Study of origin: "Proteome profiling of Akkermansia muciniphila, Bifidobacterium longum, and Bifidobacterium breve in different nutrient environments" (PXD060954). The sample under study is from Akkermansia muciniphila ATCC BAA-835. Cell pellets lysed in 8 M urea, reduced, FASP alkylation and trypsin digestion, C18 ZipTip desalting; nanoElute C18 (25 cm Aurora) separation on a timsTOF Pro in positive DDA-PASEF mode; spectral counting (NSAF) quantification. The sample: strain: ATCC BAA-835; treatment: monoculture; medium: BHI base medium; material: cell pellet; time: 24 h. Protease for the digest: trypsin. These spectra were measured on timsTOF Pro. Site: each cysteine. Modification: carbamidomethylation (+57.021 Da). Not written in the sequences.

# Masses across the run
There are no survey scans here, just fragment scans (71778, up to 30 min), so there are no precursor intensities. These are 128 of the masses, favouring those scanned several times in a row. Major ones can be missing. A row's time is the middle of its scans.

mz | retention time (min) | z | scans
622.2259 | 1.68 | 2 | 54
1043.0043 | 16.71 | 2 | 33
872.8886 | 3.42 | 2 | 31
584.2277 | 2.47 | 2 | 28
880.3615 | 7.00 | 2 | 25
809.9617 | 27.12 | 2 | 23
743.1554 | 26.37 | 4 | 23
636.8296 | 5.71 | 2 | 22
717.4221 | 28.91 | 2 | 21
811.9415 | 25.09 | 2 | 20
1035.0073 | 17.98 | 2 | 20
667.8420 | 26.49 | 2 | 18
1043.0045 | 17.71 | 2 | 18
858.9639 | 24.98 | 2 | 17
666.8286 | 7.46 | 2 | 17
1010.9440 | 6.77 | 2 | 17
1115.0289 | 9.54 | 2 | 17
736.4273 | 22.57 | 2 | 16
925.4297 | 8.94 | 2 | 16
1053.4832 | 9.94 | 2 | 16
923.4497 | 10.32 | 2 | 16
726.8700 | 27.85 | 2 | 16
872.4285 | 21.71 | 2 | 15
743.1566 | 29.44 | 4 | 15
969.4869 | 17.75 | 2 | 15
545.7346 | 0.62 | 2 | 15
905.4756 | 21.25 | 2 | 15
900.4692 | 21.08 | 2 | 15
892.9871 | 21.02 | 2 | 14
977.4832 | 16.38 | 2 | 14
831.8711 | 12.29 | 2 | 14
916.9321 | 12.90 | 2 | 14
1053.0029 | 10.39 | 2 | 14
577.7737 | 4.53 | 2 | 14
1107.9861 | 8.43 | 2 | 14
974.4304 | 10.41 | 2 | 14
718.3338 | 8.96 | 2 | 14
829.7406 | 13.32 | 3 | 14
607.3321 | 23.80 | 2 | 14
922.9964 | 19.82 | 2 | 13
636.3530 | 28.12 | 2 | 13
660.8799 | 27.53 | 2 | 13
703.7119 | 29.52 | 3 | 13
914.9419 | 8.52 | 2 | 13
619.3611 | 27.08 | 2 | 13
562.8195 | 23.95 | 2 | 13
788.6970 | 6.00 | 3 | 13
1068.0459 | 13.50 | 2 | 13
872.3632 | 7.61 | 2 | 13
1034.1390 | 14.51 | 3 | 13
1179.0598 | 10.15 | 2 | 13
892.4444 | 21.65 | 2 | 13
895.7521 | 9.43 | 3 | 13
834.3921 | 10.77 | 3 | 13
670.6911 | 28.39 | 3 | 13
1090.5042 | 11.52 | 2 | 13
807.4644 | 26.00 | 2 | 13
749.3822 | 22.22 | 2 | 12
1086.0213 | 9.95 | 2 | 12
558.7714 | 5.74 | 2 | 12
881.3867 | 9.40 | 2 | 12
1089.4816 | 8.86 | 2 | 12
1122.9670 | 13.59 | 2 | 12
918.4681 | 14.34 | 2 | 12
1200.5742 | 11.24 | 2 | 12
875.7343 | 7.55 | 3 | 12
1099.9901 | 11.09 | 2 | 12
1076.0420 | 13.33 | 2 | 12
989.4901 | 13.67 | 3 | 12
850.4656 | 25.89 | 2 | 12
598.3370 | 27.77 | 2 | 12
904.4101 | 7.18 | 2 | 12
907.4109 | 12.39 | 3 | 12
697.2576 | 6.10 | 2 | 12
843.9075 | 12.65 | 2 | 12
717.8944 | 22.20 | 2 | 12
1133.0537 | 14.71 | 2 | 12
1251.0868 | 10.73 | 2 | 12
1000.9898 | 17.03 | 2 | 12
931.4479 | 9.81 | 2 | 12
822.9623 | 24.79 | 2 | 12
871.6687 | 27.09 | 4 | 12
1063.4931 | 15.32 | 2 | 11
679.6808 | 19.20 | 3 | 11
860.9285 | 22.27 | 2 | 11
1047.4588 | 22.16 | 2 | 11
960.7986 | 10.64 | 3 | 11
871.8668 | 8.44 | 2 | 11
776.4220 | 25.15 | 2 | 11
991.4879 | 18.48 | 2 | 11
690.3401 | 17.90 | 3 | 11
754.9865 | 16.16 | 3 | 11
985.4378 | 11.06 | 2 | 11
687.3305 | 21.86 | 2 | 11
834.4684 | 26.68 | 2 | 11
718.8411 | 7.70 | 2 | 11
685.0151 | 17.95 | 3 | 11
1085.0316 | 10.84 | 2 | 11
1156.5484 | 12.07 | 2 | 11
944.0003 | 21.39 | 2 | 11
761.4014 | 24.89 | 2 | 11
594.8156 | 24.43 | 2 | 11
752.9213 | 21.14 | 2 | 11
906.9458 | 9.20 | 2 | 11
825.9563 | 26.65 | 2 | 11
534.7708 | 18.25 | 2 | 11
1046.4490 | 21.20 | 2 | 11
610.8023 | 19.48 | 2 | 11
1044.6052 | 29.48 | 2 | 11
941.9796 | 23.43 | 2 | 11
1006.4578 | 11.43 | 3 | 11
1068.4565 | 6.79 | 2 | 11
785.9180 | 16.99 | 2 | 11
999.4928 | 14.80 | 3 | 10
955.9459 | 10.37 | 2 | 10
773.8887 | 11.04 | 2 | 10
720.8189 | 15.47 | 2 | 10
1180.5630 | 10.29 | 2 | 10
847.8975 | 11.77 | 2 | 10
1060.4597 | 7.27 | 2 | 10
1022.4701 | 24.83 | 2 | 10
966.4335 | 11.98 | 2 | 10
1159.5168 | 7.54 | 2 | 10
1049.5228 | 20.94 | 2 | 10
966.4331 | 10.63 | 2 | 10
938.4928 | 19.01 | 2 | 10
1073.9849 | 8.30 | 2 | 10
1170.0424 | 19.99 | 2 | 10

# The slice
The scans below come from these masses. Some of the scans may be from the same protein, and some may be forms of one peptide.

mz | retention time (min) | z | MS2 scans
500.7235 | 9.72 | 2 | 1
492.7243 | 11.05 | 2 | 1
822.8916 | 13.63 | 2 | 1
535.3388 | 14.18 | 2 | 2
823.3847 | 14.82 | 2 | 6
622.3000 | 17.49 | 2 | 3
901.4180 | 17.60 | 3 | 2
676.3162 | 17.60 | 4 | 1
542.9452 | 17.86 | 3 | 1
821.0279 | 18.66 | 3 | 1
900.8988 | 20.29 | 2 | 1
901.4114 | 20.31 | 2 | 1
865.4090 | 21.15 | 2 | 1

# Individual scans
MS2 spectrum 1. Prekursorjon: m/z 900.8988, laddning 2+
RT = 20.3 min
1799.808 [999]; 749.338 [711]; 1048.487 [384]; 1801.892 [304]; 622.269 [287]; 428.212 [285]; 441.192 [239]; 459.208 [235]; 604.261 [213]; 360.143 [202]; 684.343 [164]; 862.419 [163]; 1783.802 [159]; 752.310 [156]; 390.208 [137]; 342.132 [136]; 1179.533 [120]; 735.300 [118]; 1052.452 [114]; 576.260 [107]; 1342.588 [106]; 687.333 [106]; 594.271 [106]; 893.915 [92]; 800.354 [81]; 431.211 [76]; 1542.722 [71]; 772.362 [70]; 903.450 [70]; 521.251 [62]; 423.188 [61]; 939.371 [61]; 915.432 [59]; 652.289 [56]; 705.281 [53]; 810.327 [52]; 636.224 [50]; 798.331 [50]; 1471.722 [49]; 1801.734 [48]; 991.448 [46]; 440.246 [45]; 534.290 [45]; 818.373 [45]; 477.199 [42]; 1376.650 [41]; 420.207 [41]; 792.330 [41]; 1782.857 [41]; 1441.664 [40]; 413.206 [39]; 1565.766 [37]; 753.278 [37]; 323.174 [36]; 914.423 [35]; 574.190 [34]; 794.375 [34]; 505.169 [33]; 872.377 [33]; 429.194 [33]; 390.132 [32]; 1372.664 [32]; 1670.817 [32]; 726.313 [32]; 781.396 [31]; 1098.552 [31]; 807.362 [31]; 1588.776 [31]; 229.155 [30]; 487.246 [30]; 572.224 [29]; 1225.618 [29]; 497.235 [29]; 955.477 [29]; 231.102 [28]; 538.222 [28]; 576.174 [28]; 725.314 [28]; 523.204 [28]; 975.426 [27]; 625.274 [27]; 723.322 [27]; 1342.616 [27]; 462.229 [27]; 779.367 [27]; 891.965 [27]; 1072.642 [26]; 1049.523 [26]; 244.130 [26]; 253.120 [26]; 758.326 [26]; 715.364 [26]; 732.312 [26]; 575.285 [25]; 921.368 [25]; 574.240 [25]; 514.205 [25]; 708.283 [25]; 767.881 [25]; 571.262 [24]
Shortlist:
1) EETVYMGELPMMTNR	almost certain
Assignments:
| m/z | ion |
|---|---|
| 749.34 | y6+ |
| 1048.49 | y9+ |
| 622.27 | b5+ |
| 441.19 | b4-H2O+ |
| 459.21 | b4+ |
| 604.26 | b5-H2O+ |
| 360.14 | b3+ |
| 862.42 | y7+ |
| 390.21 | y3+ |
| 342.13 | b3-H2O+ |
| 1179.53 | y10+ |
| 735.30 | b6-H2O+ |
| 1052.45 | b9+ |
| 1342.59 | y11+ |
| 594.27 | a5+ |
| 431.21 | a4+ |
| 1542.72 | y13+ |
| 521.25 | y4+ |
| 939.37 | b8+ |
| 652.29 | y5+ |
| 810.33 | b7+ |
| 792.33 | b7-H2O+ |
| 1441.66 | y12+ |
| 231.10 | a2+ |
| 732.31 | y6-NH3+ |
| 921.37 | b8-H2O+ |

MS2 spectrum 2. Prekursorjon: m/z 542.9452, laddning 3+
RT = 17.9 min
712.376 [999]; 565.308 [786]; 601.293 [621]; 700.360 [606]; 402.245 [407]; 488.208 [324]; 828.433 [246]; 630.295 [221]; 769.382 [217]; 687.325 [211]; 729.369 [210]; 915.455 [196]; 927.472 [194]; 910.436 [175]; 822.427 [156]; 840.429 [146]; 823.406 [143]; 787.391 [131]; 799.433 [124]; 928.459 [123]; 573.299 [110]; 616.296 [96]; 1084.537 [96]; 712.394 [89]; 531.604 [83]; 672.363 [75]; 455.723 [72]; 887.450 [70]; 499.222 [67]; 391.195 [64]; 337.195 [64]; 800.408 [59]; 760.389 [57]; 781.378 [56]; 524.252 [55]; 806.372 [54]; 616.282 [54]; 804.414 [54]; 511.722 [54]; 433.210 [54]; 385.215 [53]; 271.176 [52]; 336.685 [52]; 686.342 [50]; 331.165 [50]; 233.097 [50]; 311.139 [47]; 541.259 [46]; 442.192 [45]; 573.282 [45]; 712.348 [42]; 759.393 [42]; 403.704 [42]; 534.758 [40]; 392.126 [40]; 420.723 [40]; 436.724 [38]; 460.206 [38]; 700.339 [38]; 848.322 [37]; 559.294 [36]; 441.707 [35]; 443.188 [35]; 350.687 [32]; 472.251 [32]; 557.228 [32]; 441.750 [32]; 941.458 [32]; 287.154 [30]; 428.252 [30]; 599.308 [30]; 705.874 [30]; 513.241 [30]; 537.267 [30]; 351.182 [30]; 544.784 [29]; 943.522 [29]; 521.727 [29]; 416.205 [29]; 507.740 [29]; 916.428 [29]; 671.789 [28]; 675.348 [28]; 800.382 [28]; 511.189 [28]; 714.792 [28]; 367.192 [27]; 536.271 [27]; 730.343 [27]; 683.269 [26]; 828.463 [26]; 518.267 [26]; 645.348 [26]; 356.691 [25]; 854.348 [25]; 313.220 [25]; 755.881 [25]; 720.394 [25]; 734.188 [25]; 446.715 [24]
Shortlist:
1) TDRDIVSQFYNIR	almost certain
Assignments:
| m/z | ion |
|---|---|
| 712.38 | y5+ |
| 565.31 | y4+ |
| 601.29 | b5+ |
| 700.36 | b6+ |
| 402.25 | y3+ |
| 488.21 | b4+ |
| 769.38 | b7-H2O+ |
| 915.46 | b8+ |
| 927.47 | y7+ |
| 910.44 | y7-NH3+ |
| 840.43 | y6+ |
| 823.41 | y6-NH3+ |
| 787.39 | b7+ |
| 573.30 | a5+ |
| 672.36 | a6+ |
| 455.72 | y7-NH3++ |
| 887.45 | a8+ |
| 391.20 | int YNI |
| 385.22 | y3-NH3+ |
| 271.18 | y2-NH3+ |
| 311.14 | int FY |
| 759.39 | a7+ |
| 420.72 | y6++ |
| 350.69 | b6++ |
| 428.25 | int IVSQ |
| 705.87 | y11++ |
| 537.27 | parent-NH3+++ |
| 356.69 | y5++ |

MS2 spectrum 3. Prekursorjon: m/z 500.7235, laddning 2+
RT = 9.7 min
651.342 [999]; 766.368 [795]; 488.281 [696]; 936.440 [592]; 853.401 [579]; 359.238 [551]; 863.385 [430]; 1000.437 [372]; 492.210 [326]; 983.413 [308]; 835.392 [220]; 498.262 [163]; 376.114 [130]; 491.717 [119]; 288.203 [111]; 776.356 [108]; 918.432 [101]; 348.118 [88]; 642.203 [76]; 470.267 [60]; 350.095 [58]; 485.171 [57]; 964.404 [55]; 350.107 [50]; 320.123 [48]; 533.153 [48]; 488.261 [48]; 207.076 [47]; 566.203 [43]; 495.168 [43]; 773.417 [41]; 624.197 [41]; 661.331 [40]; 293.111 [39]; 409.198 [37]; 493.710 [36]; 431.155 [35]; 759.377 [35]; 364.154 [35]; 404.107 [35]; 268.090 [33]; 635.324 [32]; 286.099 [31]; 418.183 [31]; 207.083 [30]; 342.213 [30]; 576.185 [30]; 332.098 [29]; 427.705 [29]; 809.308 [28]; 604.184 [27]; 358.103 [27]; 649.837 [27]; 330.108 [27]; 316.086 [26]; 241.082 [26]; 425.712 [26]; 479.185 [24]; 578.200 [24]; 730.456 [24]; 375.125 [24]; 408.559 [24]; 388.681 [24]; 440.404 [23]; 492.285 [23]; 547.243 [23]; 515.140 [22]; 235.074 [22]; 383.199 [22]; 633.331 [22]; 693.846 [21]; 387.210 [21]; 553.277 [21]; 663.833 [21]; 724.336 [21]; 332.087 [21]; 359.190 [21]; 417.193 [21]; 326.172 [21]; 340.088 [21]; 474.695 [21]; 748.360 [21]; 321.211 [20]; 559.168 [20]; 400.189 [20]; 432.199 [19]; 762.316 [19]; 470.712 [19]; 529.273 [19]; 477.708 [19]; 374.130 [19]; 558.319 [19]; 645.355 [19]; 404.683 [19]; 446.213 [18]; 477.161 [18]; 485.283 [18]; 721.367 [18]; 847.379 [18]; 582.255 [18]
Shortlist:
1) M[Oxidation]SDYEAIR	almost certain
Assignments:
| m/z | ion |
|---|---|
| 651.34 | y5+ |
| 766.37 | y6+ |
| 488.28 | y4+ |
| 853.40 | y7+ |
| 359.24 | y3+ |
| 1000.44 | parent+ |
| 492.21 | parent-NH3++ |
| 835.39 | y7-H2O+ |
| 491.72 | parent-H2O++ |
| 288.20 | y2+ |
| 642.20 | b5+ |
| 470.27 | y4-H2O+ |
| 350.10 | b3+ |
| 207.08 | a2+ |
| 495.17 | int SDYE |
| 624.20 | b5-H2O+ |
| 293.11 | int YE |
| 342.21 | y3-NH3+ |
| 235.07 | b2+ |
| 633.33 | y5-H2O+ |
| 332.09 | b3-H2O+ |
| 326.17 | y5++ |
| 748.36 | y6-H2O+ |

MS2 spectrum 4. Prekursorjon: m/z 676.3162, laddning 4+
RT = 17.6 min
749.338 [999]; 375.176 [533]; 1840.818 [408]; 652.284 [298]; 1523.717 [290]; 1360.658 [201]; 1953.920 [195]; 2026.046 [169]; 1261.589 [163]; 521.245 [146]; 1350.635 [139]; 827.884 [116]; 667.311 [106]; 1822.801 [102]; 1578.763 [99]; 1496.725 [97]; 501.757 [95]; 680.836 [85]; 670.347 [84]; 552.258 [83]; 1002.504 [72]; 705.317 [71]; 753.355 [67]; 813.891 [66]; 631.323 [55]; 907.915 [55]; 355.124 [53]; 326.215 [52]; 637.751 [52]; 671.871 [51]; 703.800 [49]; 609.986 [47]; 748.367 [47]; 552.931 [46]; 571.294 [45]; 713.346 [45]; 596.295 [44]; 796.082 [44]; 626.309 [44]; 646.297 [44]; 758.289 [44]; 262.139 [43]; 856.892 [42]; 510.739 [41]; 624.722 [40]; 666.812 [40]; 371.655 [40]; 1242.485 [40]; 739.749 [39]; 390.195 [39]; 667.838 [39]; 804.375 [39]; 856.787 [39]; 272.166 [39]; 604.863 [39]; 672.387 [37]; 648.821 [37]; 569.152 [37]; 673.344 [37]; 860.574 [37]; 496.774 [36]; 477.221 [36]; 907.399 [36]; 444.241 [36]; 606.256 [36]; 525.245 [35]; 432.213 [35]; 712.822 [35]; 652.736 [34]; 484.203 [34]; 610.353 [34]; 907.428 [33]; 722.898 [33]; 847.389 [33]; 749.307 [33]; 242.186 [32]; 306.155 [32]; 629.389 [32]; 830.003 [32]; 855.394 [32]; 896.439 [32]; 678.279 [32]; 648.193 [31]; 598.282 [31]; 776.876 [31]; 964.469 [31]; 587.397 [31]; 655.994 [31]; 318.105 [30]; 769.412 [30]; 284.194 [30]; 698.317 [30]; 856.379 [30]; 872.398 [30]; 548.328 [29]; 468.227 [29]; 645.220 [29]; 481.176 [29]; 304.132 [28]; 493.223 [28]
Relative to scan 1, this peptide measures about 901.45 Da heavier. Shared peaks include scan 1's y4+, y5+ and y6+. Moved by the same mass: that scan's b3+ to 1261.59 (b11+ here), b4+ to 1360.66 (b12+ here), b5+ to 1523.72 (b13+ here), b8+ to 1840.82 (b16+ here), b9+ to 1953.92 (b17+ here).
Shortlist:
1) LKSDNESKEETVYMGELPMMTNR	almost certain
Assignments:
| m/z | ion |
|---|---|
| 749.34 | y6+ |
| 375.18 | y6++ |
| 1840.82 | b16+ |
| 652.28 | y5+ |
| 1523.72 | b13+ |
| 1360.66 | b12+ |
| 1953.92 | b17+ |
| 1261.59 | b11+ |
| 521.25 | y4+ |
| 827.88 | b14++ |
| 1822.80 | b16-H2O+ |
| 680.84 | b12++ |
| 552.26 | b14+++ |
| 753.36 | b13-H2O++ |
| 444.24 | b4+ |
| 712.82 | y12-NH3++ |
| 847.39 | b15-H2O++ |
| 242.19 | b2+ |
| 856.38 | b15++ |
| 481.18 | int YMGE |

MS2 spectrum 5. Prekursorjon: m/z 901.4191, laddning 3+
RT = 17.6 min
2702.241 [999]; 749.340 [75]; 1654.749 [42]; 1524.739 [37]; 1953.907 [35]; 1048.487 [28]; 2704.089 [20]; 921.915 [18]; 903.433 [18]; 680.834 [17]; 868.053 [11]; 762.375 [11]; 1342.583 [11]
The same neutral mass as scan 4, at another charge and at about the same time. The peaks in common include that scan's b12++, b17+ and y6+.
Shortlist:
1) LKSDNESKEETVYMGELPMMTNR	about even
Assignments:
| m/z | ion |
|---|---|
| 2702.24 | parent+ |
| 749.34 | y6+ |
| 1654.75 | b14+ |
| 1953.91 | b17+ |
| 1048.49 | y9+ |
| 680.83 | b12++ |
| 762.38 | b13++ |
| 1342.58 | y11+ |

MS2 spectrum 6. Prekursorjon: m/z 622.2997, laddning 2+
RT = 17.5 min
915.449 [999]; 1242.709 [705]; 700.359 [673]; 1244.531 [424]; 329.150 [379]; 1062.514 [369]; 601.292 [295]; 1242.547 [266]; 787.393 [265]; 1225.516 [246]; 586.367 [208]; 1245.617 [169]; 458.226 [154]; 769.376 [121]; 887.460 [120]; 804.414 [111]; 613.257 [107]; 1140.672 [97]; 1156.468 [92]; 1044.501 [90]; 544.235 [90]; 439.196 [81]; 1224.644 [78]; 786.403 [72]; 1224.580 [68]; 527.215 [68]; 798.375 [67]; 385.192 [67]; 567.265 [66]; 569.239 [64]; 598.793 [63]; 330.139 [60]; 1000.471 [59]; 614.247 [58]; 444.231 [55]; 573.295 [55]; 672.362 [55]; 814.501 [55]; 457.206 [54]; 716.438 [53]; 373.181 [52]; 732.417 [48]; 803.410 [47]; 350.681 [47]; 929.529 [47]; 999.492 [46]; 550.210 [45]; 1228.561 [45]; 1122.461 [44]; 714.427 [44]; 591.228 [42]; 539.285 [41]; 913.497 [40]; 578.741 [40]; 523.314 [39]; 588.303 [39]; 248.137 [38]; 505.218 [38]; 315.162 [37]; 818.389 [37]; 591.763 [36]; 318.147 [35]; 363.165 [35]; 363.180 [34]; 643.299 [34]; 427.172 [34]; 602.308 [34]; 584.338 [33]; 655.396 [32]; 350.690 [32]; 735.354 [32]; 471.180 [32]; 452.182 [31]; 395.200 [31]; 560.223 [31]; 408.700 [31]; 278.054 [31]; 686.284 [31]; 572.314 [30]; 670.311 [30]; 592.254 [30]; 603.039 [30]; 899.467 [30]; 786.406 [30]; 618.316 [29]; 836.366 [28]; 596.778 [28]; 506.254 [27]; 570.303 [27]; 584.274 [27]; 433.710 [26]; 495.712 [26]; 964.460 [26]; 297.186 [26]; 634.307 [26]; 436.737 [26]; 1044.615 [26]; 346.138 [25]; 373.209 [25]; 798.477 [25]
Against scan 2, this peptide measures about 383.23 Da lighter. The peaks in common include that scan's b5+, b6+, b6++, b7+ and b8+. Shifted by that mass: scan 2's y5+ to 329.15 (y2+ here), y6+ to 457.21 (y3+ here), y7+ to 544.24 (y4+ here).
Shortlist:
1) TDRDIVSQFY	almost certain
Assignments:
| m/z | ion |
|---|---|
| 915.45 | b8+ |
| 700.36 | b6+ |
| 329.15 | y2+ |
| 1062.51 | b9+ |
| 601.29 | b5+ |
| 787.39 | b7+ |
| 458.23 | b8++ |
| 769.38 | b7-H2O+ |
| 1044.50 | b9-H2O+ |
| 544.24 | y4+ |
| 439.20 | y3-H2O+ |
| 527.22 | y4-NH3+ |
| 385.19 | b7-H2O++ |
| 573.30 | a5+ |
| 672.36 | a6+ |
| 457.21 | y3+ |
| 373.18 | b3+ |
| 350.68 | b6++ |
| 363.17 | int SQF |
| 643.30 | y5+ |
| 471.18 | b4-NH3+ |
| 584.27 | b5-NH3+ |

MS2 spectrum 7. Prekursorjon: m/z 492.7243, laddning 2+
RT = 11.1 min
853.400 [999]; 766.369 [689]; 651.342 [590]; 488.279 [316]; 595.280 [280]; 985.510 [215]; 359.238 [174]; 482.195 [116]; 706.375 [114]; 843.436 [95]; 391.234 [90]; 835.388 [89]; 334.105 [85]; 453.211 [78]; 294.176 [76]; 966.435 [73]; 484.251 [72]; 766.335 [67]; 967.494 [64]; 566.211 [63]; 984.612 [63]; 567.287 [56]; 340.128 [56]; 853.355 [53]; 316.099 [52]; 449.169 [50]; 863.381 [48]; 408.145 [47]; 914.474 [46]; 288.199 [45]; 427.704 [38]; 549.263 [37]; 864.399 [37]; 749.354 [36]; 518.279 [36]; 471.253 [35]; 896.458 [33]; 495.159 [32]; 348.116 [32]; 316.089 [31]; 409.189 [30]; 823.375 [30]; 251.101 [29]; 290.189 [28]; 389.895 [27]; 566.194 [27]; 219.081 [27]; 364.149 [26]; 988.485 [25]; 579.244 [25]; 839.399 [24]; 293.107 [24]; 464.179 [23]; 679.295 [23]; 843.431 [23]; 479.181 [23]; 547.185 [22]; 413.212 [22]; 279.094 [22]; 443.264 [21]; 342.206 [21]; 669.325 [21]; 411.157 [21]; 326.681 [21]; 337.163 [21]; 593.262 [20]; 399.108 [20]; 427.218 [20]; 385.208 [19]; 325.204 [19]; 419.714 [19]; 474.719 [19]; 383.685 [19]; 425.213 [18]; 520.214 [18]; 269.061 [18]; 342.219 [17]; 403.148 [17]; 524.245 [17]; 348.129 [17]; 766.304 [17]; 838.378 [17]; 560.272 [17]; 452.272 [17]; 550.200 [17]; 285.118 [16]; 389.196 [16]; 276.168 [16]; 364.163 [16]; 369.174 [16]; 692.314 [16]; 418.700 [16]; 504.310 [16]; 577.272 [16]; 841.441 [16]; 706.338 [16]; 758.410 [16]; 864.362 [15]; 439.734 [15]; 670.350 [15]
Against scan 3, this peptide measures about 16.00 Da lighter. Shared peaks include that scan's y2+, y3+, y4+, y5+, y6+ and y7+. Shifted by that mass: that scan's b2+ to 219.08, b3+ to 334.11.
Shortlist:
1) MSDYEAIR	almost certain
Assignments:
| m/z | ion |
|---|---|
| 853.40 | y7+ |
| 766.37 | y6+ |
| 651.34 | y5+ |
| 488.28 | y4+ |
| 359.24 | y3+ |
| 835.39 | y7-H2O+ |
| 334.11 | b3+ |
| 288.20 | y2+ |
| 471.25 | y4-NH3+ |
| 251.10 | int DY-CO |
| 219.08 | b2+ |
| 364.15 | int YEA |
| 279.09 | int DY |
| 383.69 | y6++ |
Apparently also in the isolation window: AAHSDIPFK, 2+, precursor 493.26. Ions: y3+ 391.23, b5+ 482.20, b6+ 595.28, y6+ 706.38, b8+ 839.40, y7+ 843.43

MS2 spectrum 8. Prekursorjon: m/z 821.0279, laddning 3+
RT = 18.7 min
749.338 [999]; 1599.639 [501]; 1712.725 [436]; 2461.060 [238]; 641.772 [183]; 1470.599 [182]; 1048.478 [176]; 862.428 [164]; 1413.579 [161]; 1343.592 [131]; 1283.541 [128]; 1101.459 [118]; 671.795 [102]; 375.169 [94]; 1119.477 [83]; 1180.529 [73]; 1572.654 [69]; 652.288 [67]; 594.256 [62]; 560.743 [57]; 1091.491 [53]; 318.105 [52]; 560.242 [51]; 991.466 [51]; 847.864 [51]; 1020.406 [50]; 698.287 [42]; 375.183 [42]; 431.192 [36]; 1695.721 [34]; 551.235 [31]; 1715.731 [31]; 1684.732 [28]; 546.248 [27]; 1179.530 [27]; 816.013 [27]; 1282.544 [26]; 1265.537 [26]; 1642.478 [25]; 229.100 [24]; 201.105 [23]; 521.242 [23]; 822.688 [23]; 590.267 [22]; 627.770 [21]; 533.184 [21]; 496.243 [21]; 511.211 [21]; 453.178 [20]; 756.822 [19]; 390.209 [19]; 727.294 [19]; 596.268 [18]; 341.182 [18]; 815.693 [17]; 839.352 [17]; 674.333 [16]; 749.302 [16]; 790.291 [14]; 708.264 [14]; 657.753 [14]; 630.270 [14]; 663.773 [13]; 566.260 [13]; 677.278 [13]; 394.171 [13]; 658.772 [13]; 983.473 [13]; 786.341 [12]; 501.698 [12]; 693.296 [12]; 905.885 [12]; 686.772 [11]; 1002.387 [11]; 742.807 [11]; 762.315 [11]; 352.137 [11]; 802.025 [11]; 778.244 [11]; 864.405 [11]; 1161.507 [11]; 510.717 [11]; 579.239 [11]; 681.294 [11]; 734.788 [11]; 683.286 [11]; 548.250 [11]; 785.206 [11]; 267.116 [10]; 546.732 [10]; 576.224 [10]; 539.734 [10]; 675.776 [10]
Against scan 4, the neutral mass is about 241.17 Da lighter. Recurring here: that scan's y4+, y5+, y6+ and y6++. Moved by the same mass, divided by the ion's charge: that scan's b11+ to 1020.41 (b9+ here), b12+ to 1119.48 (b10+ here), b12++ to 560.24 (b10++ here), b13+ to 1282.54 (b11+ here), b16+ to 1599.64 (b14+ here).
Shortlist:
1) SDNESKEETVYMGELPMMTNR	almost certain
Assignments:
| m/z | ion |
|---|---|
| 749.34 | y6+ |
| 1599.64 | b14+ |
| 1712.73 | b15+ |
| 2461.06 | parent+ |
| 641.77 | b11++ |
| 1470.60 | b13+ |
| 1048.48 | y9+ |
| 862.43 | y7+ |
| 1413.58 | b12+ |
| 1101.46 | b10-H2O+ |
| 671.80 | y11++ |
| 375.17 | y6++ |
| 1119.48 | b10+ |
| 652.29 | y5+ |
| 560.74 | b10++ isotope |
| 560.24 | b10++ |
| 991.47 | y8+ |
| 847.86 | b15-H2O++ |
| 1020.41 | b9+ |
| 698.29 | b12-H2O++ |
| 431.19 | int MGEL |
| 1695.72 | b15-NH3+ |
| 551.24 | b10-H2O++ |
| 1684.73 | a15+ |
| 1179.53 | y10+ |
| 1282.54 | b11+ |
| 229.10 | int PM |
| 201.11 | int PM-CO |
| 521.24 | y4+ |
| 590.27 | y10++ |
| 533.18 | b5+ |
| 496.24 | y8++ |
| 390.21 | y3+ |
| 727.29 | b13-NH3++ |
| 501.70 | b9-H2O++ |
| 1002.39 | b9-H2O+ |
| 1161.51 | y10-H2O+ |

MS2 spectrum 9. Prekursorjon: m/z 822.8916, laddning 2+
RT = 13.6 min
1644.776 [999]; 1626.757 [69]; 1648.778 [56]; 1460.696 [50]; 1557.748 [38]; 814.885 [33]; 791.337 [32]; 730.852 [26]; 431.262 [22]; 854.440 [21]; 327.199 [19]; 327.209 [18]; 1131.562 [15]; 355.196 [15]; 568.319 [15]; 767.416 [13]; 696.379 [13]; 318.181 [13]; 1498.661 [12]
Shortlist:
1) SPGICFESAQHLNGK	almost certain
Assignments:
| m/z | ion |
|---|---|
| 1644.78 | parent+ |
| 1460.70 | y13+ |
| 1557.75 | y14+ |
| 791.34 | b7+ |
| 730.85 | y13++ |
| 431.26 | y4+ |
| 854.44 | y8+ |
| 355.20 | b4+ |
| 568.32 | y5+ |
| 767.42 | y7+ |
| 696.38 | y6+ |
| 318.18 | y3+ |
| 1498.66 | b14+ |

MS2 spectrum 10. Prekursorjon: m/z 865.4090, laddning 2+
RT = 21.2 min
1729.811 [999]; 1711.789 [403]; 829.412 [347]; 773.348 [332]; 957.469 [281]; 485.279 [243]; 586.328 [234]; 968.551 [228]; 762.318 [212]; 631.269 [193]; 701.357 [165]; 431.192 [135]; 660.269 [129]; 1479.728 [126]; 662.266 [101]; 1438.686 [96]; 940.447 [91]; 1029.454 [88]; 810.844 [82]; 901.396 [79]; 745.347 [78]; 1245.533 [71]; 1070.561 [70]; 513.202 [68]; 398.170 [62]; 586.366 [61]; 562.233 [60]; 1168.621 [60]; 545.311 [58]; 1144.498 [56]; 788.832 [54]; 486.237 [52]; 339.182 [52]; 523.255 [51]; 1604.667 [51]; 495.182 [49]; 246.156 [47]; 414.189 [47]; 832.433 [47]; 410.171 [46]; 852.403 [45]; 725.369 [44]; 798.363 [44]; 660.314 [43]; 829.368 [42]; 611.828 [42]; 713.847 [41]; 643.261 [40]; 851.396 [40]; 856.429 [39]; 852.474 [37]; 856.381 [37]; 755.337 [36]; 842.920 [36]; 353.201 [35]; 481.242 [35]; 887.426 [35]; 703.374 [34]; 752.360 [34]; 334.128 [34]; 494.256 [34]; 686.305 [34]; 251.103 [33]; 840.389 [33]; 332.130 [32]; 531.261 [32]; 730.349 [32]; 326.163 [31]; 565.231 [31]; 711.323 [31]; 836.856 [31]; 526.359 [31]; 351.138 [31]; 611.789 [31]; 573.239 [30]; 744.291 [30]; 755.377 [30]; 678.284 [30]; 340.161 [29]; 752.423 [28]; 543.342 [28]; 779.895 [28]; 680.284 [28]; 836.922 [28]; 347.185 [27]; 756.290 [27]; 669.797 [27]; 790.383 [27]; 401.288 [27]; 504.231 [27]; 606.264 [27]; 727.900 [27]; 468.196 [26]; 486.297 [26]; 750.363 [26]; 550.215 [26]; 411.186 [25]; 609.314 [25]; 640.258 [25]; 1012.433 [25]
Shortlist:
1) SYFDFLQQDTPAAAR	almost certain
Assignments:
| m/z | ion |
|---|---|
| 1729.81 | parent+ |
| 829.41 | y8+ |
| 773.35 | b6+ |
| 957.47 | y9+ |
| 485.28 | y5+ |
| 586.33 | y6+ |
| 701.36 | y7+ |
| 660.27 | b5+ |
| 1479.73 | y13+ |
| 940.45 | y9-NH3+ |
| 1029.45 | b8+ |
| 901.40 | b7+ |
| 1245.53 | b10+ |
| 1070.56 | y10+ |
| 513.20 | b4+ |
| 398.17 | b3+ |
| 1144.50 | b9+ |
| 523.26 | int FDFL |
| 495.18 | b4-H2O+ |
| 246.16 | y2+ |
| 410.17 | int FDF |
| 755.34 | b6-H2O+ |
| 251.10 | b2+ |
| 609.31 | y11++ |
| 1012.43 | b8-NH3+ |

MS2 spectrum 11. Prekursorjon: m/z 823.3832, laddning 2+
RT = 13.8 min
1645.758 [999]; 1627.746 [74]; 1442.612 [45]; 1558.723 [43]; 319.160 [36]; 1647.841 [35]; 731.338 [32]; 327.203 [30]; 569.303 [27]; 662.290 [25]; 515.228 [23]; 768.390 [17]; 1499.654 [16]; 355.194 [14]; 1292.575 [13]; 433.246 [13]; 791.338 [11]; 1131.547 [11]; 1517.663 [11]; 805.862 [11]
Against scan 9, the neutral mass is about 0.98 Da heavier. Shared peaks include scan 9's b4+ and b7+. Moved by the same mass, divided by the ion's charge: scan 9's b14+ to 1499.65, y3+ to 319.16, y5+ to 569.30, y7+ to 768.39, y13++ to 731.34.
Shortlist:
1) SPGICFESAQHLN[Deamidated]GK	almost certain
Assignments:
| m/z | ion |
|---|---|
| 1645.76 | parent+ |
| 1442.61 | b13+ |
| 1558.72 | y14+ |
| 319.16 | y3+ |
| 731.34 | y13++ |
| 327.20 | a4+ |
| 569.30 | y5+ |
| 662.29 | b6+ |
| 515.23 | b5+ |
| 768.39 | y7+ |
| 1499.65 | b14+ |
| 355.19 | b4+ |
| 791.34 | b7+ |
| 1131.55 | y10+ |

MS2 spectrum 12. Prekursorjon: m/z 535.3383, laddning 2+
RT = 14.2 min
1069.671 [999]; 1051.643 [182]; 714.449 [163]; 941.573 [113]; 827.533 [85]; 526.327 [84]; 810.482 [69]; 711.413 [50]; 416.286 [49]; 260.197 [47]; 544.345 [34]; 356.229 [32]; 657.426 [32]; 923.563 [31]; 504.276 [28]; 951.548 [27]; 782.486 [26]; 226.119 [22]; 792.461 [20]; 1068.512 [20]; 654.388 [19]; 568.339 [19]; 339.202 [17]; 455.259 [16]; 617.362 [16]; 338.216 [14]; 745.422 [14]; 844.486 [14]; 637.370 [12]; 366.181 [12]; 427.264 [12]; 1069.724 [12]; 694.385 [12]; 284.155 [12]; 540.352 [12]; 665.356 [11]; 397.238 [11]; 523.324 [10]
Shortlist:
1) KNIGLQGVLK	almost certain
Assignments:
| m/z | ion |
|---|---|
| 1069.67 | parent+ |
| 714.45 | y7+ |
| 941.57 | y9+ |
| 827.53 | y8+ |
| 810.48 | b8+ |
| 711.41 | b7+ |
| 416.29 | y4+ |
| 260.20 | y2+ |
| 544.35 | y5+ |
| 356.23 | b3+ |
| 657.43 | y6+ |
| 923.56 | b9+ |
| 782.49 | a8+ |
| 226.12 | b2-NH3+ |
| 654.39 | b6+ |
| 339.20 | b3-NH3+ |
| 338.22 | b3-H2O+ |
| 637.37 | b6-NH3+ |
| 694.39 | b7-NH3+ |

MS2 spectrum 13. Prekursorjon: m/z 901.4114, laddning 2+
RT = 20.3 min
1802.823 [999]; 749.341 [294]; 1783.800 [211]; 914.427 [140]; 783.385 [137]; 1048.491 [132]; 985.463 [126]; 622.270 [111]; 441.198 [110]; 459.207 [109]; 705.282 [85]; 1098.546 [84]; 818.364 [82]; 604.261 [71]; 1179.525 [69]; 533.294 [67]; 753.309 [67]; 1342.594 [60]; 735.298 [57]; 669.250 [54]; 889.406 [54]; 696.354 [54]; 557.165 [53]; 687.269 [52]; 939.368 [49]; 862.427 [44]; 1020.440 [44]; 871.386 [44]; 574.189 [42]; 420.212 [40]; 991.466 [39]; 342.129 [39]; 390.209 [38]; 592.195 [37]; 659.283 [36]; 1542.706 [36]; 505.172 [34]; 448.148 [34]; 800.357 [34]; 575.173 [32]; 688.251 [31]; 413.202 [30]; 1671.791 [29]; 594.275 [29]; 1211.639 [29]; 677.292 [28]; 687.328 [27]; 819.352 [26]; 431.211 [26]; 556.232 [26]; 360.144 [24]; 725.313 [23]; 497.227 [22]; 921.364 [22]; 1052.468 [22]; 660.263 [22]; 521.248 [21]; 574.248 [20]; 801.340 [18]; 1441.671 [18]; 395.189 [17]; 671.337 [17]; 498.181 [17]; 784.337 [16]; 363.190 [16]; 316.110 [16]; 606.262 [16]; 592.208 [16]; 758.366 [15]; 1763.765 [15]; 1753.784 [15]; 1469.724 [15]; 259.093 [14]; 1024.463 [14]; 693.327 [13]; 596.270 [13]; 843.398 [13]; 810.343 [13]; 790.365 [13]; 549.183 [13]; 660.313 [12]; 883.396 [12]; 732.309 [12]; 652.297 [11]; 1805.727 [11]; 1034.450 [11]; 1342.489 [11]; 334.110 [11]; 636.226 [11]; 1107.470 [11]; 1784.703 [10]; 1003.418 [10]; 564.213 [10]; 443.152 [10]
Shortlist:
1) EETVYMGELPMMTNR picked at isotope +1	highly likely
Assignments:
| m/z | ion |
|---|---|
| 749.34 | y6+ |
| 1048.49 | y9+ |
| 622.27 | b5+ |
| 441.20 | b4-H2O+ |
| 459.21 | b4+ |
| 604.26 | b5-H2O+ |
| 1179.53 | y10+ |
| 753.31 | b6+ |
| 1342.59 | y11+ |
| 735.30 | b6-H2O+ |
| 939.37 | b8+ |
| 862.43 | y7+ |
| 991.47 | y8+ |
| 342.13 | b3-H2O+ |
| 390.21 | y3+ |
| 1542.71 | y13+ |
| 594.28 | a5+ |
| 431.21 | a4+ |
| 360.14 | b3+ |
| 725.31 | a6+ |
| 921.36 | b8-H2O+ |
| 1052.47 | b9+ |
| 521.25 | y4+ |
| 1441.67 | y12+ |
| 259.09 | b2+ |
| 1024.46 | a9+ |
| 810.34 | b7+ |
| 732.31 | y6-NH3+ |
| 652.30 | y5+ |
| 1034.45 | b9-H2O+ |

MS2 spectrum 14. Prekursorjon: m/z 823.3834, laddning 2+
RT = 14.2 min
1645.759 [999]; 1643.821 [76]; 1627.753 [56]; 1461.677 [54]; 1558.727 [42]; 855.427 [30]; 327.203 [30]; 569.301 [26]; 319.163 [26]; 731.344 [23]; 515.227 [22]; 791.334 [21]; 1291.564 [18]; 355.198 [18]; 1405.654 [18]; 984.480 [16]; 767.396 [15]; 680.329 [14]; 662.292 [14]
The same precursor as scan 11 and at about the same time. Recurring here: that scan's b4+, b5+, b6+, b7+, y3+, y5+, y13++ and y14+.
Shortlist:
1) SPGICFESAQHLN[Deamidated]GK	highly likely
Assignments:
| m/z | ion |
|---|---|
| 1645.76 | parent+ |
| 1461.68 | y13+ |
| 1558.73 | y14+ |
| 855.43 | y8+ |
| 327.20 | a4+ |
| 569.30 | y5+ |
| 319.16 | y3+ |
| 731.34 | y13++ |
| 515.23 | b5+ |
| 791.33 | b7+ |
| 1291.56 | y11+ |
| 355.20 | b4+ |
| 984.48 | y9+ |
| 680.33 | y6-NH3+ |
| 662.29 | b6+ |

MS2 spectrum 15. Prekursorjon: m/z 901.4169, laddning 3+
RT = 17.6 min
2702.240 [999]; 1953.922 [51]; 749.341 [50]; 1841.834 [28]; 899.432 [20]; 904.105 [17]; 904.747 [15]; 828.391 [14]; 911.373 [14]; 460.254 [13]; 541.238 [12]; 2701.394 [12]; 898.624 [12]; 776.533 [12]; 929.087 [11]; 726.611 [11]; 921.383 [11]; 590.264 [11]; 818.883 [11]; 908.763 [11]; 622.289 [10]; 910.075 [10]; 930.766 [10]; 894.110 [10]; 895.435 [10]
Against scan 8, this peptide measures about 241.17 Da heavier. The peaks in common include that scan's y6+ and y10++. Moved by the same mass: scan 8's b15+ to 1953.92 (b17+ here).
Shortlist:
1) LKSDNESKEETVYMGELPMMTNR	about even
Assignments:
| m/z | ion |
|---|---|
| 2702.24 | parent+ |
| 1953.92 | b17+ |
| 749.34 | y6+ |
| 590.26 | y10++ |
| 818.88 | b14-H2O++ |
| 622.29 | b11-H2O++ |
| 895.44 | parent-H2O+++ |

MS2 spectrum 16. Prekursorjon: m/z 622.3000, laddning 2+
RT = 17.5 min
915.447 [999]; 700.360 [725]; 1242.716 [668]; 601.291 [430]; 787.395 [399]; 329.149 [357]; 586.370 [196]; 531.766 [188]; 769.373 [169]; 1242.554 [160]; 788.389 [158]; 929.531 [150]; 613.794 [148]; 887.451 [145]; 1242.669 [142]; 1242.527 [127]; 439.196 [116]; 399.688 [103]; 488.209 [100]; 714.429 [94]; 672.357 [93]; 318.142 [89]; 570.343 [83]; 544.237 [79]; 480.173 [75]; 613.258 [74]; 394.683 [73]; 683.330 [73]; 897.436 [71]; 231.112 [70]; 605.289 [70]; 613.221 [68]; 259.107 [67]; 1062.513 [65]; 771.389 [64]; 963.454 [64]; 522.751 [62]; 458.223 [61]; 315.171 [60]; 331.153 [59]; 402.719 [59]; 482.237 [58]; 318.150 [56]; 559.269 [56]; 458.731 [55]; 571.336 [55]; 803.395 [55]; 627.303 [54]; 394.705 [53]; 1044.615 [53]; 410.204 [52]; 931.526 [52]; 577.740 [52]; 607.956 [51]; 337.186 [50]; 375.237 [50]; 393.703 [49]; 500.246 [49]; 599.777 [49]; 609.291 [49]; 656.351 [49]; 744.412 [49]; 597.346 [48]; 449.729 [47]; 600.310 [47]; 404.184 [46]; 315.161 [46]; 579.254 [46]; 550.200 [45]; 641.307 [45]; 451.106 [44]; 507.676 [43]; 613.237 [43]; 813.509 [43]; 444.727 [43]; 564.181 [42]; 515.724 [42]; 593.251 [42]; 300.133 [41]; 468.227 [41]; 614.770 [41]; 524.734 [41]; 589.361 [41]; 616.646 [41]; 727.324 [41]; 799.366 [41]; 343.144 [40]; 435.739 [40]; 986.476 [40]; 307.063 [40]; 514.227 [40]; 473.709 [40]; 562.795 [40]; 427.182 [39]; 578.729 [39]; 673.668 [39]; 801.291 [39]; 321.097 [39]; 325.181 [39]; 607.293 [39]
Same precursor as scan 6 and at about the same time. Recurring here: that scan's b5+, b6+, b7+, b8+, b8++, b9+, y2+ and y4+.
Shortlist:
1) TDRDIVSQFY	almost certain
Assignments:
| m/z | ion |
|---|---|
| 915.45 | b8+ |
| 700.36 | b6+ |
| 601.29 | b5+ |
| 787.40 | b7+ |
| 329.15 | y2+ |
| 531.77 | b9++ |
| 769.37 | b7-H2O+ |
| 613.79 | parent-NH3++ |
| 887.45 | a8+ |
| 439.20 | y3-H2O+ |
| 488.21 | b4+ |
| 544.24 | y4+ |
| 683.33 | b6-NH3+ |
| 897.44 | b8-H2O+ |
| 1062.51 | b9+ |
| 522.75 | b9-H2O++ |
| 458.22 | b8++ |
| 500.25 | int DRDI |

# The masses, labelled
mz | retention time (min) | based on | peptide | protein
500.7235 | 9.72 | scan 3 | M[Oxidation]SDYEAIR | rpoB
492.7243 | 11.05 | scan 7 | MSDYEAIR | rpoB
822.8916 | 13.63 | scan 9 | SPGICFESAQHLNGK | rpoB
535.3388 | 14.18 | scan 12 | KNIGLQGVLK | rpoB
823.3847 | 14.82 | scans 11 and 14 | SPGICFESAQHLN[Deamidated]GK | rpoB
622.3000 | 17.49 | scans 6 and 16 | TDRDIVSQFY | rpoB
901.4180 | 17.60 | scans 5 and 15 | LKSDNESKEETVYMGELPMMTNR (uncertain) | rpoB, if the peptide is right
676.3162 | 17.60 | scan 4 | LKSDNESKEETVYMGELPMMTNR | rpoB
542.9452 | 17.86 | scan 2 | TDRDIVSQFYNIR | rpoB
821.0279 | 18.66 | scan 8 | SDNESKEETVYMGELPMMTNR | rpoB
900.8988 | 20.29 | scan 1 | EETVYMGELPMMTNR | rpoB
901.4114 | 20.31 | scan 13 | EETVYMGELPMMTNR picked at isotope +1 | rpoB
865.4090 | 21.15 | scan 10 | SYFDFLQQDTPAAAR | rpoB

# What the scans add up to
- Scans 1, 2, 3, 4, 6, 7, 8, 9, 10, 11, 12, 13, 14 and 16: 9 peptides of DNA-directed RNA polymerase subunit beta (rpoB, B2UQY2). These scans cover residues 26-50, 76-83, 98-120, 139-153 and 204-216 of its 1312 residues. Scans 5 and 15 may belong here too.